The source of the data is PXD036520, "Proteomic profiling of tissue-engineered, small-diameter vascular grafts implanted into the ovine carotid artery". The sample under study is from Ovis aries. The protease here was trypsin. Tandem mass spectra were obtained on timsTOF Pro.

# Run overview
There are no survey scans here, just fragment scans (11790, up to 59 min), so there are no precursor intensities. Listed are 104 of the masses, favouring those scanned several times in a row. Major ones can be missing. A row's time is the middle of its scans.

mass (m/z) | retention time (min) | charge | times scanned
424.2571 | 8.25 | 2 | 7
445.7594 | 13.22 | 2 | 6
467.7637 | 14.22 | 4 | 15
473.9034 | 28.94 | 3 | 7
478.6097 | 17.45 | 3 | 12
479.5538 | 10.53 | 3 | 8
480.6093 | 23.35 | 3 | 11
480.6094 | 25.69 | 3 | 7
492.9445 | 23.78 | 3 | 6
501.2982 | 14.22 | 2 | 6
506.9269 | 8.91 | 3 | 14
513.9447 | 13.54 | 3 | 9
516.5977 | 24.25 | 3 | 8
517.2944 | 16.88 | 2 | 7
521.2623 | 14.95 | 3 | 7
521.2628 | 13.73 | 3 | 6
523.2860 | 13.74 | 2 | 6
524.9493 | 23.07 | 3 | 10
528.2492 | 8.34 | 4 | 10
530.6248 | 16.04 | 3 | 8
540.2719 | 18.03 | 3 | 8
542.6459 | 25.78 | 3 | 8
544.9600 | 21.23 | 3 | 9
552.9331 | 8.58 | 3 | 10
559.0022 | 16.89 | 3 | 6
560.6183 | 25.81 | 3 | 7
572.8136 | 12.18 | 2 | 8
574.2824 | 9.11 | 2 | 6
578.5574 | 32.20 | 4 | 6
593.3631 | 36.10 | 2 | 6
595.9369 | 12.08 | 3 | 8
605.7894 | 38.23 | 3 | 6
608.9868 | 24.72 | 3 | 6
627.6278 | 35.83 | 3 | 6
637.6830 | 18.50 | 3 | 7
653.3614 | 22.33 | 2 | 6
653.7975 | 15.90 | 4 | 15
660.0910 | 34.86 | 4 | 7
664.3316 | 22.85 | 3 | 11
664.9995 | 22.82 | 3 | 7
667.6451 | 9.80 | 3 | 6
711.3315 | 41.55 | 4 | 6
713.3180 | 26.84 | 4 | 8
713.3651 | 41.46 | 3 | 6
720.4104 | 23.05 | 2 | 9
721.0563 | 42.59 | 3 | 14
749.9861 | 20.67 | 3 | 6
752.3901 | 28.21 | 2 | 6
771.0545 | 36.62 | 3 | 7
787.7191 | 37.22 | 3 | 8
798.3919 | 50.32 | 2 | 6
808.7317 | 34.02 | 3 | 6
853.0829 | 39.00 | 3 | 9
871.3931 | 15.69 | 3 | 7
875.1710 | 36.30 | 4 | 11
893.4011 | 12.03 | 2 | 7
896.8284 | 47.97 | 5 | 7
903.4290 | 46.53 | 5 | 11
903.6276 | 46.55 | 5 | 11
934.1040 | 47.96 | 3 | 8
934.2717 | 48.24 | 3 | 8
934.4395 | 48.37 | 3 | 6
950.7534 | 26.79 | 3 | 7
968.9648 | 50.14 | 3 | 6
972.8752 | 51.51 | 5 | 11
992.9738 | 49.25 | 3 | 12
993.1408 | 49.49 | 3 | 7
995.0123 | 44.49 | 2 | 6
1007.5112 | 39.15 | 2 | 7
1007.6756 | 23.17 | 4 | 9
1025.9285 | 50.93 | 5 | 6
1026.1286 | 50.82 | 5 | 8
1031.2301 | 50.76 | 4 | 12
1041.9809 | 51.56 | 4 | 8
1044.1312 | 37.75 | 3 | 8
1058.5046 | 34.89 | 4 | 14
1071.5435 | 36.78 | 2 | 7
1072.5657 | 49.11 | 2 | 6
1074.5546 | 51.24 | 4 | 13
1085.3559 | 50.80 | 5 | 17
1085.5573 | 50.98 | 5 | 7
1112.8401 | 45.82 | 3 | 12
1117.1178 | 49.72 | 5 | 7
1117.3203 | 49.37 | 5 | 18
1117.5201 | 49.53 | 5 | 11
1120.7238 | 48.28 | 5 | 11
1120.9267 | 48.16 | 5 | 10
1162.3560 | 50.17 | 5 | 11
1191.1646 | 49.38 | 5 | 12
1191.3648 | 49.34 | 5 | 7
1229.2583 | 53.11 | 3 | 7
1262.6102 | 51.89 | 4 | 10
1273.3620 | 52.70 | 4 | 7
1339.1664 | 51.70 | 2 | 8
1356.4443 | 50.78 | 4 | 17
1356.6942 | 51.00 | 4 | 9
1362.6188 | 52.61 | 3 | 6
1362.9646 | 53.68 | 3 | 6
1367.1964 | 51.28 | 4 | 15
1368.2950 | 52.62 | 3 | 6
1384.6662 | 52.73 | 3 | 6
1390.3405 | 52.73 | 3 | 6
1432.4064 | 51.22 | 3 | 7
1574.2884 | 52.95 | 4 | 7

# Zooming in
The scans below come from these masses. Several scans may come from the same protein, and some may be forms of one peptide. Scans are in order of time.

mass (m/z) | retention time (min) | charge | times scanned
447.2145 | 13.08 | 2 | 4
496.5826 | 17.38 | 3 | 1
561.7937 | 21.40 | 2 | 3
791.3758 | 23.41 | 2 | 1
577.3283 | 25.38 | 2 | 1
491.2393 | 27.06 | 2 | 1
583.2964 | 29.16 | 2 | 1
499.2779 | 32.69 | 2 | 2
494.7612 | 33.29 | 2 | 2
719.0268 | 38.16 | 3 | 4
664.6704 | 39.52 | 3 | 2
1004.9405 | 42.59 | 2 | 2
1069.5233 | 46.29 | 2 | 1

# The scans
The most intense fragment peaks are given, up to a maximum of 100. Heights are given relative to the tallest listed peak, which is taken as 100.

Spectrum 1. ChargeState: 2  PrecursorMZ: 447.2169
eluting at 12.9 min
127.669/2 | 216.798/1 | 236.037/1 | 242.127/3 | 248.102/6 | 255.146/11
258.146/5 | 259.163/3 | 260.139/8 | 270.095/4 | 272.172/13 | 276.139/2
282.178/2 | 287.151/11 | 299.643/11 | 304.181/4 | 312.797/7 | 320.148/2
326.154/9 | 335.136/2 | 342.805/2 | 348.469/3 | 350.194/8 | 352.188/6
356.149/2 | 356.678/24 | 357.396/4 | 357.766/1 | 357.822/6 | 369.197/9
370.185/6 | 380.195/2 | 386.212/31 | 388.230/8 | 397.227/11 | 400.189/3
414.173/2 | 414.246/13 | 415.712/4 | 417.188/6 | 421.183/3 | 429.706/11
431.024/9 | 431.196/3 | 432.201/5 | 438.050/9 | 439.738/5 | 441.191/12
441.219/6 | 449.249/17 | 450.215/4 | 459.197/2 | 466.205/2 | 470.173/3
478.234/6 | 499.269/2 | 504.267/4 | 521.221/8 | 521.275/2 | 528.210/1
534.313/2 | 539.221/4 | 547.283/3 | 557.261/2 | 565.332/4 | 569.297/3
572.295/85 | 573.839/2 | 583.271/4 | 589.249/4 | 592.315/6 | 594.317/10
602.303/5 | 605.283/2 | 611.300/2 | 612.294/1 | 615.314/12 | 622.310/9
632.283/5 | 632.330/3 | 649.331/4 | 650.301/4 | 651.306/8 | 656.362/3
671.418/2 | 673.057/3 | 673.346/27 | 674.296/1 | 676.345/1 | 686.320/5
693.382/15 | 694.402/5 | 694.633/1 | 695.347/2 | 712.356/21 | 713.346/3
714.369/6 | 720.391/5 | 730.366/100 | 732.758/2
Candidate: YGTWNPR - 0.99
From: Complement component 4 binding protein alpha (C4BPA, A0AC11EDG7)
Annotation: 272.172 y(2), 386.212 y(3), 572.295 y(4), 673.346 y(5), 730.366 y(6), 255.146 y(2)-17, 712.356 y(6)-18, 713.346 y(6)-17, 356.678 y(6)-18^2+, 459.197 int GTWN

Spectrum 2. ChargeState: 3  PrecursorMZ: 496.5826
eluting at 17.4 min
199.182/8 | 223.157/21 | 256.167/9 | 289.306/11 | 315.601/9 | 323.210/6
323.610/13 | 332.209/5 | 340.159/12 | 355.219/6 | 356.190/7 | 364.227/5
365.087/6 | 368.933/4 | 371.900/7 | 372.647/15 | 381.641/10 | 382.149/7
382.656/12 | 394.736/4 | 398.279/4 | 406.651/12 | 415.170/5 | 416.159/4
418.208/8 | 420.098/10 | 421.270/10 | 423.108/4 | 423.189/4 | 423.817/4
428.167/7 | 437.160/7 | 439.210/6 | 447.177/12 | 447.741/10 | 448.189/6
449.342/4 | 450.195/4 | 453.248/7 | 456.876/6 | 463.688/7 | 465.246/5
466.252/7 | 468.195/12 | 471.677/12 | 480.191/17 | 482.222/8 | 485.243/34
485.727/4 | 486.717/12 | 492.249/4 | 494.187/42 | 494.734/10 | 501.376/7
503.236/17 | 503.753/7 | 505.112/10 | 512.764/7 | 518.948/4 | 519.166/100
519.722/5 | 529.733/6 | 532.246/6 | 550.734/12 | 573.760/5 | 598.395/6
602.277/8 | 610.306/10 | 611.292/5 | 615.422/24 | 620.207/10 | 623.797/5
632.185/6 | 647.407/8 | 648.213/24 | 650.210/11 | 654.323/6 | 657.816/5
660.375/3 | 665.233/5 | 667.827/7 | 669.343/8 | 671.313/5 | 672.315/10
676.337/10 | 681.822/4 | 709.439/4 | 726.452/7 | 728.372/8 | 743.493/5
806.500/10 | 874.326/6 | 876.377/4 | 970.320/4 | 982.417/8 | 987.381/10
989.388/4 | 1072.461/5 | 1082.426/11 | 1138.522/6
Candidate: unidentified

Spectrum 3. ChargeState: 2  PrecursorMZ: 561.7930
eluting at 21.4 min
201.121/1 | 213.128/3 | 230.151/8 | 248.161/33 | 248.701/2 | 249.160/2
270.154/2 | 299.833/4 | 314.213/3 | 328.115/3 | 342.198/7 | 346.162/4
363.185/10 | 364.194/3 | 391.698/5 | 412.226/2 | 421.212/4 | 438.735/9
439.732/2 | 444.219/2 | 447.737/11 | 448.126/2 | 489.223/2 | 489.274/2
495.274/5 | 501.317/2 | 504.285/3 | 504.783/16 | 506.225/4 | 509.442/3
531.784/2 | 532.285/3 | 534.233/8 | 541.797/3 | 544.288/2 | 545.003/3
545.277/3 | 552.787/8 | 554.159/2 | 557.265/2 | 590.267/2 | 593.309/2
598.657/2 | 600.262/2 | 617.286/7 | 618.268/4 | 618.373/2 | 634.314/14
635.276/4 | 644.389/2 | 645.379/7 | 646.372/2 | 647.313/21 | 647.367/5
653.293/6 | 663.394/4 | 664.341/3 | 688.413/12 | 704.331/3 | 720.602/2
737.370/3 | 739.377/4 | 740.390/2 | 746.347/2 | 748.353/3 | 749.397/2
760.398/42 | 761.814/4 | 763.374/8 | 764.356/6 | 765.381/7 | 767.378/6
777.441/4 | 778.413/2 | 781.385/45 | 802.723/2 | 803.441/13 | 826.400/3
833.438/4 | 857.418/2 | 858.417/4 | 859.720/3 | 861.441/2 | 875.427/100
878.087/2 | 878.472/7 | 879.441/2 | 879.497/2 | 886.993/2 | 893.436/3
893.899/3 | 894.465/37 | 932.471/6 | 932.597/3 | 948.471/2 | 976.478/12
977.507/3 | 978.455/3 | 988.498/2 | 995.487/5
Candidate: DLLFRDDTK - 0.99
From: Signal recognition particle receptor subunit beta (JEQ12_001804, A0A836AQP3)
Annotation: 248.161 y(2), 363.185 y(3), 634.314 y(5), 781.385 y(6), 894.465 y(7), 447.737 y(7)^2+, 504.285 y(8)^2+, 342.198 b(3), 489.274 b(4), 645.379 b(5), 760.398 b(6), 875.427 b(7), 976.478 b(8), 230.151 y(2)-18, 346.162 y(3)-17, 617.286 y(5)-17, 763.374 y(6)-18, 764.356 y(6)-17, 438.735 y(7)-18^2+, 495.274 y(8)-18^2+, 857.418 b(7)-18, 201.121 a(2), 314.213 a(3), 552.787 precursor-18^2+, 532.285 int LFRD, 534.233 int FRDD

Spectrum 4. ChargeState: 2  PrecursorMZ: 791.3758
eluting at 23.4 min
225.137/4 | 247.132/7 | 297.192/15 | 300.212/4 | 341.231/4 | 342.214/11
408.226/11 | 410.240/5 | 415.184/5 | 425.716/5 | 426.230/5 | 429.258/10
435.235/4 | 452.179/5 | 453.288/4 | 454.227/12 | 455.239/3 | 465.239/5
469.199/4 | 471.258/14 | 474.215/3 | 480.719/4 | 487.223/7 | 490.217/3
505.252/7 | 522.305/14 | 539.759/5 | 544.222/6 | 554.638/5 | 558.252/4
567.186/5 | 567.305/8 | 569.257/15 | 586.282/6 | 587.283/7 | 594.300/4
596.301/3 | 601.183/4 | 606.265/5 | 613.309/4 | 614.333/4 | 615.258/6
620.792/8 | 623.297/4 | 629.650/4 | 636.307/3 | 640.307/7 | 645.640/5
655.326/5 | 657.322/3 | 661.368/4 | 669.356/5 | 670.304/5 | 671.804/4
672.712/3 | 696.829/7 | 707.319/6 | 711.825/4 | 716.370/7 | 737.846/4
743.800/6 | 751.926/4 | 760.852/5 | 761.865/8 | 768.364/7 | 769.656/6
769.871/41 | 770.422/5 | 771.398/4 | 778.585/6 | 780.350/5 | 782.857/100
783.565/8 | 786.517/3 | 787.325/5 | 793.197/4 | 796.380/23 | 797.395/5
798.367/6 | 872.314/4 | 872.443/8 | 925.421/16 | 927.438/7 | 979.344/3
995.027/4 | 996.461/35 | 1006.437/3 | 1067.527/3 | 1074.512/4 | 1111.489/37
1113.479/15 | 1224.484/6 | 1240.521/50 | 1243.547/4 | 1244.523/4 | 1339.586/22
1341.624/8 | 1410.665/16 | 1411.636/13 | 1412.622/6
Candidate: K(+43.01)AVEDAENC(+57.02)YLAR - 0.55 / (+43.01)-KAVEDAENC(+57.02)YLAR - 0.30 / anything else - 0.15
The doubt is over which residue is modified.
From: Signal recognition particle receptor subunit beta (JEQ12_001804, A0A836AQP3)
Annotation (top candidate): 522.305 y(4), 796.380 y(6), 925.421 y(7), 996.461 y(8), 1111.489 y(9), 1240.521 y(10), 1339.586 y(11), 670.304 y(11)^2+, 342.214 b(3), 471.258 b(4), 586.282 b(5), 657.322 b(6), 341.231 y(3)-18, 490.217 y(8)-17^2+, 225.137 b(2)-18, 454.227 b(4)-17, 569.257 b(5)-17, 782.857 precursor-17^2+, 415.184 int AVED, 567.186 int ENC(+57.02)Y

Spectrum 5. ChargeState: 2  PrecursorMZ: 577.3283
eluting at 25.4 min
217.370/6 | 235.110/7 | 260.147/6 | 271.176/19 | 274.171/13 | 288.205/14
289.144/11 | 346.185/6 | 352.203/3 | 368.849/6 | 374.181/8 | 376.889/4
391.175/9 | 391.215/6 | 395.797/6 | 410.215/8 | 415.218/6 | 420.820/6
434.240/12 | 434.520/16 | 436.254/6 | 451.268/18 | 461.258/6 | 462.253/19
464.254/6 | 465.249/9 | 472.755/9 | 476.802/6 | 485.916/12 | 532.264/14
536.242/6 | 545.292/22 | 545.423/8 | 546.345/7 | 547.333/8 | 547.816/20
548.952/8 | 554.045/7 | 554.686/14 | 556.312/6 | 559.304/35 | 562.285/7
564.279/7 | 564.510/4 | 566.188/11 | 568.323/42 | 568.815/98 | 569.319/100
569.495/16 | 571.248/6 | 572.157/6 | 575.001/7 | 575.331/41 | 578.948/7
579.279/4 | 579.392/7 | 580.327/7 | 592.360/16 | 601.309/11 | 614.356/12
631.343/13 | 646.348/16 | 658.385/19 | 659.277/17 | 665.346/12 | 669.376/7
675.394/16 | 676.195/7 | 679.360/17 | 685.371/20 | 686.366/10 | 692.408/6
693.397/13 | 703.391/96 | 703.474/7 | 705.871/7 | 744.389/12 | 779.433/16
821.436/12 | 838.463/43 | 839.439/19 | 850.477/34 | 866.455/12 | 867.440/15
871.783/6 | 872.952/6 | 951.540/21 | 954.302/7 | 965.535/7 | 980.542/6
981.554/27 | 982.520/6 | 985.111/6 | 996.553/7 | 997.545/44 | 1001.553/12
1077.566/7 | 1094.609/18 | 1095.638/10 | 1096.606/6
Candidate: RFSALQYLR - 0.99
From: Lumican (LUM, A0AC11CXS0)
Annotation: 288.205 y(2), 451.268 y(3), 692.408 y(5), 850.477 y(7), 997.545 y(8), 391.215 b(3), 462.253 b(4), 575.331 b(5), 703.391 b(6), 352.203 b(6)^2+, 866.455 b(7), 271.176 y(2)-17, 434.240 y(3)-17, 675.394 y(5)-17, 374.181 b(3)-17, 685.371 b(6)-18, 686.366 b(6)-17, 547.333 a(5), 838.463 a(7), 568.323 precursor-18^2+, 568.815 precursor-17^2+, 569.319 precursor-17^2+ M+1

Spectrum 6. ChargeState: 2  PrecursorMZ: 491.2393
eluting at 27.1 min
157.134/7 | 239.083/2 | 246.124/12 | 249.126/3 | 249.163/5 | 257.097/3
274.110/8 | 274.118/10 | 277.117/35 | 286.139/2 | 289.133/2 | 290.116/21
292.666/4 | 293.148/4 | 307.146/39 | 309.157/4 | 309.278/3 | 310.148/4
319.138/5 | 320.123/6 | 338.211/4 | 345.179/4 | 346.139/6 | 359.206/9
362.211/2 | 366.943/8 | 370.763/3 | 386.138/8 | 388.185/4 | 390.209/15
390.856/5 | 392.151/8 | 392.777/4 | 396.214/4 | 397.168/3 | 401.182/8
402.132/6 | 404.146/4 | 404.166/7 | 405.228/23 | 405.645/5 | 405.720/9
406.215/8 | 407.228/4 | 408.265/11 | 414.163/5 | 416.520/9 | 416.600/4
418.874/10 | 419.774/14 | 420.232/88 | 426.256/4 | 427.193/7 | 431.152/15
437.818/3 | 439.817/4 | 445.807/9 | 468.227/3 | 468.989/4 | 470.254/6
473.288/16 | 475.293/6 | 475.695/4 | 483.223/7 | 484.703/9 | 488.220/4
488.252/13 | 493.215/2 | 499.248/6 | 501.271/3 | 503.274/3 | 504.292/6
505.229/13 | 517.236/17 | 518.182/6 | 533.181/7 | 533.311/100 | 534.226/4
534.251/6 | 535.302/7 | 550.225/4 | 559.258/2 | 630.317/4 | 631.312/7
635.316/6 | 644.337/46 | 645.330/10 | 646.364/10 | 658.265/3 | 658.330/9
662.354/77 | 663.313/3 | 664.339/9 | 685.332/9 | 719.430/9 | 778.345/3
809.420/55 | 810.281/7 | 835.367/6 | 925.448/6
Candidate: GDFELLC(+57.02)K - 0.99
From: Signal recognition particle receptor subunit beta (JEQ12_001804, A0A836AQP3)
Annotation: 307.146 y(2), 420.232 y(3), 533.311 y(4), 662.354 y(5), 809.420 y(6), 320.123 b(3), 835.367 b(7), 289.133 y(2)-18, 290.116 y(2)-17, 644.337 y(5)-18, 645.330 y(5)-17, 396.214 y(6)-18^2+, 431.152 b(4)-18, 249.126 int FE-28, 277.117 int FE, 505.229 int DFEL

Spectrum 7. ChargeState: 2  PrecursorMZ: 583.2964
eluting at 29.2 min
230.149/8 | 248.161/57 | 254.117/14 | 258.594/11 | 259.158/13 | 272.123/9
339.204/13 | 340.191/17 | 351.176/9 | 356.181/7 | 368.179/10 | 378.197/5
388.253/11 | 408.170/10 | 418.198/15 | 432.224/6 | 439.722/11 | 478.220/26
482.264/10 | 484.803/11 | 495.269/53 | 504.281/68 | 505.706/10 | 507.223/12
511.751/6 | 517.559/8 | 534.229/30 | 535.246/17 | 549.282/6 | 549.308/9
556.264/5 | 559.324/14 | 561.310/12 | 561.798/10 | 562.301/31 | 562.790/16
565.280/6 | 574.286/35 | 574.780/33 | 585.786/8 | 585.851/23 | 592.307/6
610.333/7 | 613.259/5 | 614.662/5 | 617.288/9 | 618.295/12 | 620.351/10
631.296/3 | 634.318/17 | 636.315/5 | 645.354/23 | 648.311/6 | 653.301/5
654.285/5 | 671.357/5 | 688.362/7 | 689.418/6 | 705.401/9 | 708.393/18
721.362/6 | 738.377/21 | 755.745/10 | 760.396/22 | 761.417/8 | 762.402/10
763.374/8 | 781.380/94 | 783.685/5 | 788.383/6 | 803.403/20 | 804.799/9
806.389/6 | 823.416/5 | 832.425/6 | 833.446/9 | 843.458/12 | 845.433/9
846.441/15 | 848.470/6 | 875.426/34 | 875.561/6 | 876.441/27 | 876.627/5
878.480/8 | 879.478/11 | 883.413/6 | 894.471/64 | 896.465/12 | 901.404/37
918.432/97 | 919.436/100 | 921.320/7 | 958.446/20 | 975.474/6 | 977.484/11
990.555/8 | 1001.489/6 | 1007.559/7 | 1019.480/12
Compared with scan 3, this peptide measures about 43.01 Da heavier. The peaks in common include scan 3's y(2), y(5), y(6), y(7) and y(8)^2+. Moved by the same mass: scan 3's b(6) to 803.403, b(7) to 918.432, b(8) to 1019.480.
Candidate: (+43.01)-DLLFRDDTK - 0.85 / anything else - 0.15
From: Signal recognition particle receptor subunit beta (JEQ12_001804, A0A836AQP3)
Annotation: 248.161 y(2), 478.220 y(4), 634.318 y(5), 781.380 y(6), 894.471 y(7), 1007.559 y(8), 504.281 y(8)^2+, 272.123 b(2), 803.403 b(6), 918.432 b(7), 1019.480 b(8), 230.149 y(2)-18, 617.288 y(5)-17, 763.374 y(6)-18, 495.269 y(8)-18^2+, 254.117 b(2)-18, 671.357 b(5)-17, 901.404 b(7)-17, 574.286 precursor-18^2+, 574.780 precursor-17^2+, 534.229 int FRDD, 919.436 b(7) M+1

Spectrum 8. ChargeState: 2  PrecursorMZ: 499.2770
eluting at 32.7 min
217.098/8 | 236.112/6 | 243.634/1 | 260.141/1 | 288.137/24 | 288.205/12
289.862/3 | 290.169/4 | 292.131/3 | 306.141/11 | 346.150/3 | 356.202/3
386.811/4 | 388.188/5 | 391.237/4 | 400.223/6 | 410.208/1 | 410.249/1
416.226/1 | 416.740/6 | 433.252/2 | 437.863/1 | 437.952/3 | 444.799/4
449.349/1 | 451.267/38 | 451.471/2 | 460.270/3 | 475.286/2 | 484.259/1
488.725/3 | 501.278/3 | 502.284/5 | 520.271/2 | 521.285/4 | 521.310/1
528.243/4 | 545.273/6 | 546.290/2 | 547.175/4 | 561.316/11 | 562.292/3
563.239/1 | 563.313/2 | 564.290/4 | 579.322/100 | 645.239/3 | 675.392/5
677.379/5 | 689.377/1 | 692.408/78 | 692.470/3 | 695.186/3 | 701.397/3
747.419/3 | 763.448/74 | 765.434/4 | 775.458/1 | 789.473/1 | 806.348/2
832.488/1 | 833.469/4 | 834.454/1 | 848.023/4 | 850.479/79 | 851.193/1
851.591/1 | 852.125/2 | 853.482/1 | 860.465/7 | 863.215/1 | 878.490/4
Against scan 5, this peptide measures about 156.10 Da lighter. The peaks in common include that scan's y(2), y(3), y(5) and y(7). Moved by the same mass: scan 5's b(4) to 306.141 (b(3) here).
Candidate: FSALQYLR - 0.99
From: Lumican (LUM, A0AC11CXS0)
Annotation: 288.205 y(2), 451.267 y(3), 579.322 y(4), 290.169 y(4)^2+, 692.408 y(5), 763.448 y(6), 850.479 y(7), 306.141 b(3), 561.316 y(4)-18, 562.292 y(4)-17, 675.392 y(5)-17, 416.740 y(7)-18^2+, 217.098 b(2)-18, 288.137 b(3)-18, 292.131 int QY

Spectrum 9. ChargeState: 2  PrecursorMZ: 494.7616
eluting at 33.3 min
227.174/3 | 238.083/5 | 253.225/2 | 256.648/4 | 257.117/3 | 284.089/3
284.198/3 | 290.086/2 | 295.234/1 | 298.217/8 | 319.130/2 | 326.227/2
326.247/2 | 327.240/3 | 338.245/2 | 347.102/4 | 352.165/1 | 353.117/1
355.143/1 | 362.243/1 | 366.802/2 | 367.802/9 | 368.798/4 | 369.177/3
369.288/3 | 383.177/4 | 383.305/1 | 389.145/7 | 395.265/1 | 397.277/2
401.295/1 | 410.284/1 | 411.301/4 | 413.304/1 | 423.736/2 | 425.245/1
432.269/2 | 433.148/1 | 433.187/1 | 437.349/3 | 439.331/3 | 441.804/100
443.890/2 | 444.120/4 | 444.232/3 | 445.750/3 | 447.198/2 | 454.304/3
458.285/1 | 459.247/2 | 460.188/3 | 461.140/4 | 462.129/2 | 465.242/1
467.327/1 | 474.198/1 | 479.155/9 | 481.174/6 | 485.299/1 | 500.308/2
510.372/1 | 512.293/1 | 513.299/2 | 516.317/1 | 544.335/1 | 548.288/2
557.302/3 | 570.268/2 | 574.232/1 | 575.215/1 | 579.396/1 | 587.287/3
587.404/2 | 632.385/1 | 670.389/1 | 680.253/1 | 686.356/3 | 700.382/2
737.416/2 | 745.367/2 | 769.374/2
Candidate: ILVALC(+57.02)EGN - 0.90
From: Annexin A1 (ANXA1, A0AC11BLS4)
Annotation: 319.130 y(3), 479.155 y(4), 227.174 b(2), 326.247 b(3), 397.277 b(4), 510.372 b(5), 670.389 b(6), 461.140 y(4)-18, 462.129 y(4)-17, 574.232 y(5)-18, 575.215 y(5)-17, 369.288 a(4)

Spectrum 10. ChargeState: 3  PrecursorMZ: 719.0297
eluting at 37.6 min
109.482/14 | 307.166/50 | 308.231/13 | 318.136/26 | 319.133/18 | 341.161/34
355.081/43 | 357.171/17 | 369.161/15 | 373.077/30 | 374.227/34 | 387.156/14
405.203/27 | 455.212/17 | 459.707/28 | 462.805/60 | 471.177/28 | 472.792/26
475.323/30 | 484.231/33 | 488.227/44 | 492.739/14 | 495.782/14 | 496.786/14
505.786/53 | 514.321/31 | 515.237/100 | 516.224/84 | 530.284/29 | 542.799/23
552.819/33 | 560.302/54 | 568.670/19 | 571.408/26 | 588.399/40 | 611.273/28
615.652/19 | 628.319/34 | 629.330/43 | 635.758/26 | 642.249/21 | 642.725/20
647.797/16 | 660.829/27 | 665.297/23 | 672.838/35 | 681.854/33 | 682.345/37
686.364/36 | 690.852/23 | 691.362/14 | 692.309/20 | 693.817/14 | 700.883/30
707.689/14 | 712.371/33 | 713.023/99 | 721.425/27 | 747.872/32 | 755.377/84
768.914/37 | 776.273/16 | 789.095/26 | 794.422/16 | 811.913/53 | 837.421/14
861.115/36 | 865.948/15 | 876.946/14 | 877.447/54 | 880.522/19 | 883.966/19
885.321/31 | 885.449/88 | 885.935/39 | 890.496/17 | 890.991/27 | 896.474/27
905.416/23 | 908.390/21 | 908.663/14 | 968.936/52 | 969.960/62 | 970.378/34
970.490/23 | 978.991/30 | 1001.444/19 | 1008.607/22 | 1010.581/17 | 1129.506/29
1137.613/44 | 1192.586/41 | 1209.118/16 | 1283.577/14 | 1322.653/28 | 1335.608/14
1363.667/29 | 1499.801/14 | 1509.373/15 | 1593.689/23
Candidate: QAWFIENEEQEYIKTVK - 0.99
From: Annexin A1 (ANXA1, A0AC11BLS4)
Annotation: 475.323 y(4), 588.399 y(5), 880.522 y(7), 1137.613 y(9), 690.852 y(11)^2+, 755.377 y(12)^2+, 811.913 y(13)^2+, 885.449 y(14)^2+, 495.782 y(8)-18^2+, 560.302 y(9)-18^2+, 1363.667 y(11)-17, 681.854 y(11)-18^2+, 682.345 y(11)-17^2+, 876.946 y(14)-17^2+, 515.237 b(4)-18, 516.224 b(4)-17, 628.319 b(5)-18, 1001.444 b(8)-17, 1129.506 b(9)-18, 713.023 precursor-18^3+

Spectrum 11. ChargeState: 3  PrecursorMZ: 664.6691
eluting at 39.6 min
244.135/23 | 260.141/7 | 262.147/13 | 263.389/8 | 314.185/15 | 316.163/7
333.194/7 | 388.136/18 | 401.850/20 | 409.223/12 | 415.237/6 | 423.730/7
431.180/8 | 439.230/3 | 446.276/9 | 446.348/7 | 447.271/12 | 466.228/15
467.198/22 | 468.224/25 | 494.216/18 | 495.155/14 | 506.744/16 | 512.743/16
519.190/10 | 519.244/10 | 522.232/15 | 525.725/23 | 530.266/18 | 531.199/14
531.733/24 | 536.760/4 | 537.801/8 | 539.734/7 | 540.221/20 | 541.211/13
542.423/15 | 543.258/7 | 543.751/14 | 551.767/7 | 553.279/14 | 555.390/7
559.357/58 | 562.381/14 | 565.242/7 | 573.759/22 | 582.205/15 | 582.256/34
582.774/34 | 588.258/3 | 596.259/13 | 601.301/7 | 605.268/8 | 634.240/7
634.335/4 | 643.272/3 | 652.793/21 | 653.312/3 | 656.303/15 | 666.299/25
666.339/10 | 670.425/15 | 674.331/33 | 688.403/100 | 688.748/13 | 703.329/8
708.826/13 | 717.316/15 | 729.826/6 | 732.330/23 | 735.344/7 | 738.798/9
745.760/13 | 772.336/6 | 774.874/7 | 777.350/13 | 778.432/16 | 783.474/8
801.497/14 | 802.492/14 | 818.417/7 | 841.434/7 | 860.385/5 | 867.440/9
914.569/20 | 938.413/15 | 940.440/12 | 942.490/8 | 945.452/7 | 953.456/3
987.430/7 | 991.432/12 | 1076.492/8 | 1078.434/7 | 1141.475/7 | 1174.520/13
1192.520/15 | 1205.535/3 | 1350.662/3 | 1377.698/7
Candidate: AMKGAGTDEGC(+57.02)LIEILASR - 0.99
From: Annexin A4 (ANXA4, A0AC11B1F6)
Annotation: 262.147 y(2), 333.194 y(3), 446.276 y(4), 559.357 y(5), 688.403 y(6), 801.497 y(7), 914.569 y(8), 537.801 y(9)^2+, 732.330 b(8), 1078.434 b(11), 596.259 b(12)^2+, 652.793 b(13)^2+, 717.316 b(14)^2+, 316.163 y(3)-17, 783.474 y(7)-18, 531.199 b(11)-17^2+, 314.185 int KGAG

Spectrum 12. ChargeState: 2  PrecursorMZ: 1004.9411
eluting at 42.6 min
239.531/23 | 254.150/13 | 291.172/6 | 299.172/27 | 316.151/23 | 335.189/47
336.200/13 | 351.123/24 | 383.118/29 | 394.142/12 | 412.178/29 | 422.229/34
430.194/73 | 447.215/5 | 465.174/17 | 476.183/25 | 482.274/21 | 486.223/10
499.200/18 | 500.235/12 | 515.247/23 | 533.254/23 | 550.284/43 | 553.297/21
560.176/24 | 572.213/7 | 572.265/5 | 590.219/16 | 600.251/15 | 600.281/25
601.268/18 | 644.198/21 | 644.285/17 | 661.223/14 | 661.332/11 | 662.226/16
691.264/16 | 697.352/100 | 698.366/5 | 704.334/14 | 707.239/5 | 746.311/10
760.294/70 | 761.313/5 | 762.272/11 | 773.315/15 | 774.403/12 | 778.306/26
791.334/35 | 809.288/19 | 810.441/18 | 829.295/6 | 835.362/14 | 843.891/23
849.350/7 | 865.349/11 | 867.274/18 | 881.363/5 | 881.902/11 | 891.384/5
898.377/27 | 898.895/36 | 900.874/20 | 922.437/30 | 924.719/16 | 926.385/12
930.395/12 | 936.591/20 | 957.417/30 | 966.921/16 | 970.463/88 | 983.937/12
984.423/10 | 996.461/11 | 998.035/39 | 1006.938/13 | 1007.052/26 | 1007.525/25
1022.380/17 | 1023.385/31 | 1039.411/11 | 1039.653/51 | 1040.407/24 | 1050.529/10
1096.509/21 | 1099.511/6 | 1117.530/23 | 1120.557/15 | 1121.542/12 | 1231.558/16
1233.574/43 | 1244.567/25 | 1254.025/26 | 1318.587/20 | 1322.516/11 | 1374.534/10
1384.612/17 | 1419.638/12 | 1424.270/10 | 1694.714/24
Candidate: (+43.01)-AVTDC(+57.02)TSNFC(+57.02)LFQSTSK - 0.85 / anything else - 0.15
From: Signal recognition particle receptor subunit beta (JEQ12_001804, A0A836AQP3)
Annotation: 335.189 y(3), 422.229 y(4), 550.284 y(5), 697.352 y(6), 810.441 y(7), 970.463 y(8), 1117.530 y(9), 1231.558 y(10), 1318.587 y(11), 1419.638 y(12), 1694.714 y(14), 898.377 y(15)^2+, 430.194 b(4), 590.219 b(5), 691.264 b(6), 778.306 b(7), 1039.411 b(9), 533.254 y(5)-17, 1099.511 y(9)-18, 412.178 b(4)-18, 572.213 b(5)-18, 760.294 b(7)-18, 1022.380 b(9)-17, 316.151 int VTD

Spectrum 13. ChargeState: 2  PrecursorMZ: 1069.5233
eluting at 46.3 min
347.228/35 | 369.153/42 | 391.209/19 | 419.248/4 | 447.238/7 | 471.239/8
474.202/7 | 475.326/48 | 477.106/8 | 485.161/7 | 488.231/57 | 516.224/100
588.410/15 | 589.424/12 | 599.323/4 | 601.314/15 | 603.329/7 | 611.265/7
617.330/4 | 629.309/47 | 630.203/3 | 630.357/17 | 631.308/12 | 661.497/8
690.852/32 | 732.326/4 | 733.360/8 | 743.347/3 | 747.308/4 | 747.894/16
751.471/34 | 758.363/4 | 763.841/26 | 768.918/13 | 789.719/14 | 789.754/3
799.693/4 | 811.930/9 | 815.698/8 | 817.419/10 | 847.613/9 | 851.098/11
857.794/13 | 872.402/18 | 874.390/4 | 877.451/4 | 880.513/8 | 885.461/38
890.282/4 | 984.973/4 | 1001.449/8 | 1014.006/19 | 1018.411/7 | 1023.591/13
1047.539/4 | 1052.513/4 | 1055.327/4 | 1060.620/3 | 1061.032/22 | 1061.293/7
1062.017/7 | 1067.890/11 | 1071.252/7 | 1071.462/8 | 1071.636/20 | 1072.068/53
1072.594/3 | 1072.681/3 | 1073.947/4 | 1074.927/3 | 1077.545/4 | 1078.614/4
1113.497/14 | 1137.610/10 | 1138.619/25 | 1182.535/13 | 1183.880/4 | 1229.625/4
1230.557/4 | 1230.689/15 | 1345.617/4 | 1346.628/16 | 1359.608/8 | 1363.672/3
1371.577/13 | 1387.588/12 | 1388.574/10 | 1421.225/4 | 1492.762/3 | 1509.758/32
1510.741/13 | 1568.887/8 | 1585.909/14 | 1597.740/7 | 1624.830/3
Against scan 10, the neutral mass is about 17.04 Da lighter. The peaks in common include that scan's y(4), y(5), y(7), y(9), y(11)^2+, y(13)^2+ and y(14)^2+.
Candidate: (-17.03)-QAWFIENEEQEYIKTVK - 0.99
From: Annexin A1 (ANXA1, A0AC11BLS4)
Annotation: 347.228 y(3), 475.326 y(4), 588.410 y(5), 751.471 y(6), 880.513 y(7), 1137.610 y(9), 690.852 y(11)^2+, 1509.758 y(12), 811.930 y(13)^2+, 885.461 y(14)^2+, 1014.006 y(16)^2+, 369.153 b(3), 516.224 b(4), 629.309 b(5), 758.363 b(6), 872.402 b(7), 1001.449 b(8), 1387.588 b(11), 1363.672 y(11)-17, 488.231 a(4), 601.314 a(5), 1061.032 precursor-17^2+, 447.238 int WFI

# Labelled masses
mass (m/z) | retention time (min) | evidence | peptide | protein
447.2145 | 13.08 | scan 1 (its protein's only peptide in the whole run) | YGTWNPR | C4BPA (rests on one peptide)
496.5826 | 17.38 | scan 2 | unknown | -
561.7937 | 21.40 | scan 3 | DLLFRDDTK | Signal recognition particle receptor subunit beta (A0A836AQP3)
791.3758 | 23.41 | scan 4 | K(+43.01)AVEDAENC(+57.02)YLAR (site uncertain) | Signal recognition particle receptor subunit beta (A0A836AQP3)
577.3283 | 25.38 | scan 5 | RFSALQYLR | LUM
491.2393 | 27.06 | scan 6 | GDFELLC(+57.02)K | Signal recognition particle receptor subunit beta (A0A836AQP3)
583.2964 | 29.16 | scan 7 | (+43.01)-DLLFRDDTK | Signal recognition particle receptor subunit beta (A0A836AQP3)
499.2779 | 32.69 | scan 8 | FSALQYLR | LUM
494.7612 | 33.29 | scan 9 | ILVALC(+57.02)EGN | ANXA1
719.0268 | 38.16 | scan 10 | QAWFIENEEQEYIKTVK | ANXA1
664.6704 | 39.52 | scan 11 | AMKGAGTDEGC(+57.02)LIEILASR | ANXA4
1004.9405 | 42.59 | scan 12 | (+43.01)-AVTDC(+57.02)TSNFC(+57.02)LFQSTSK | Signal recognition particle receptor subunit beta (A0A836AQP3)
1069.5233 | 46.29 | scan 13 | (-17.03)-QAWFIENEEQEYIKTVK | ANXA1

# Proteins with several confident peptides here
- Scans 3, 4, 6, 7 and 12: 4 peptides of Signal recognition particle receptor subunit beta (JEQ12_001804, A0A836AQP3). These scans cover residues 1261-1268, 1273-1285 and 1315-1340 of its 1662 residues.
- Scans 5 and 8: 2 peptides of Lumican (LUM, A0AC11CXS0). These scans cover residues 297-305 of its 408 residues.
- Scans 9, 10 and 13: 2 peptides of Annexin A1 (ANXA1, A0AC11BLS4). These scans cover residues 10-26 and 338-346 of its 346 residues.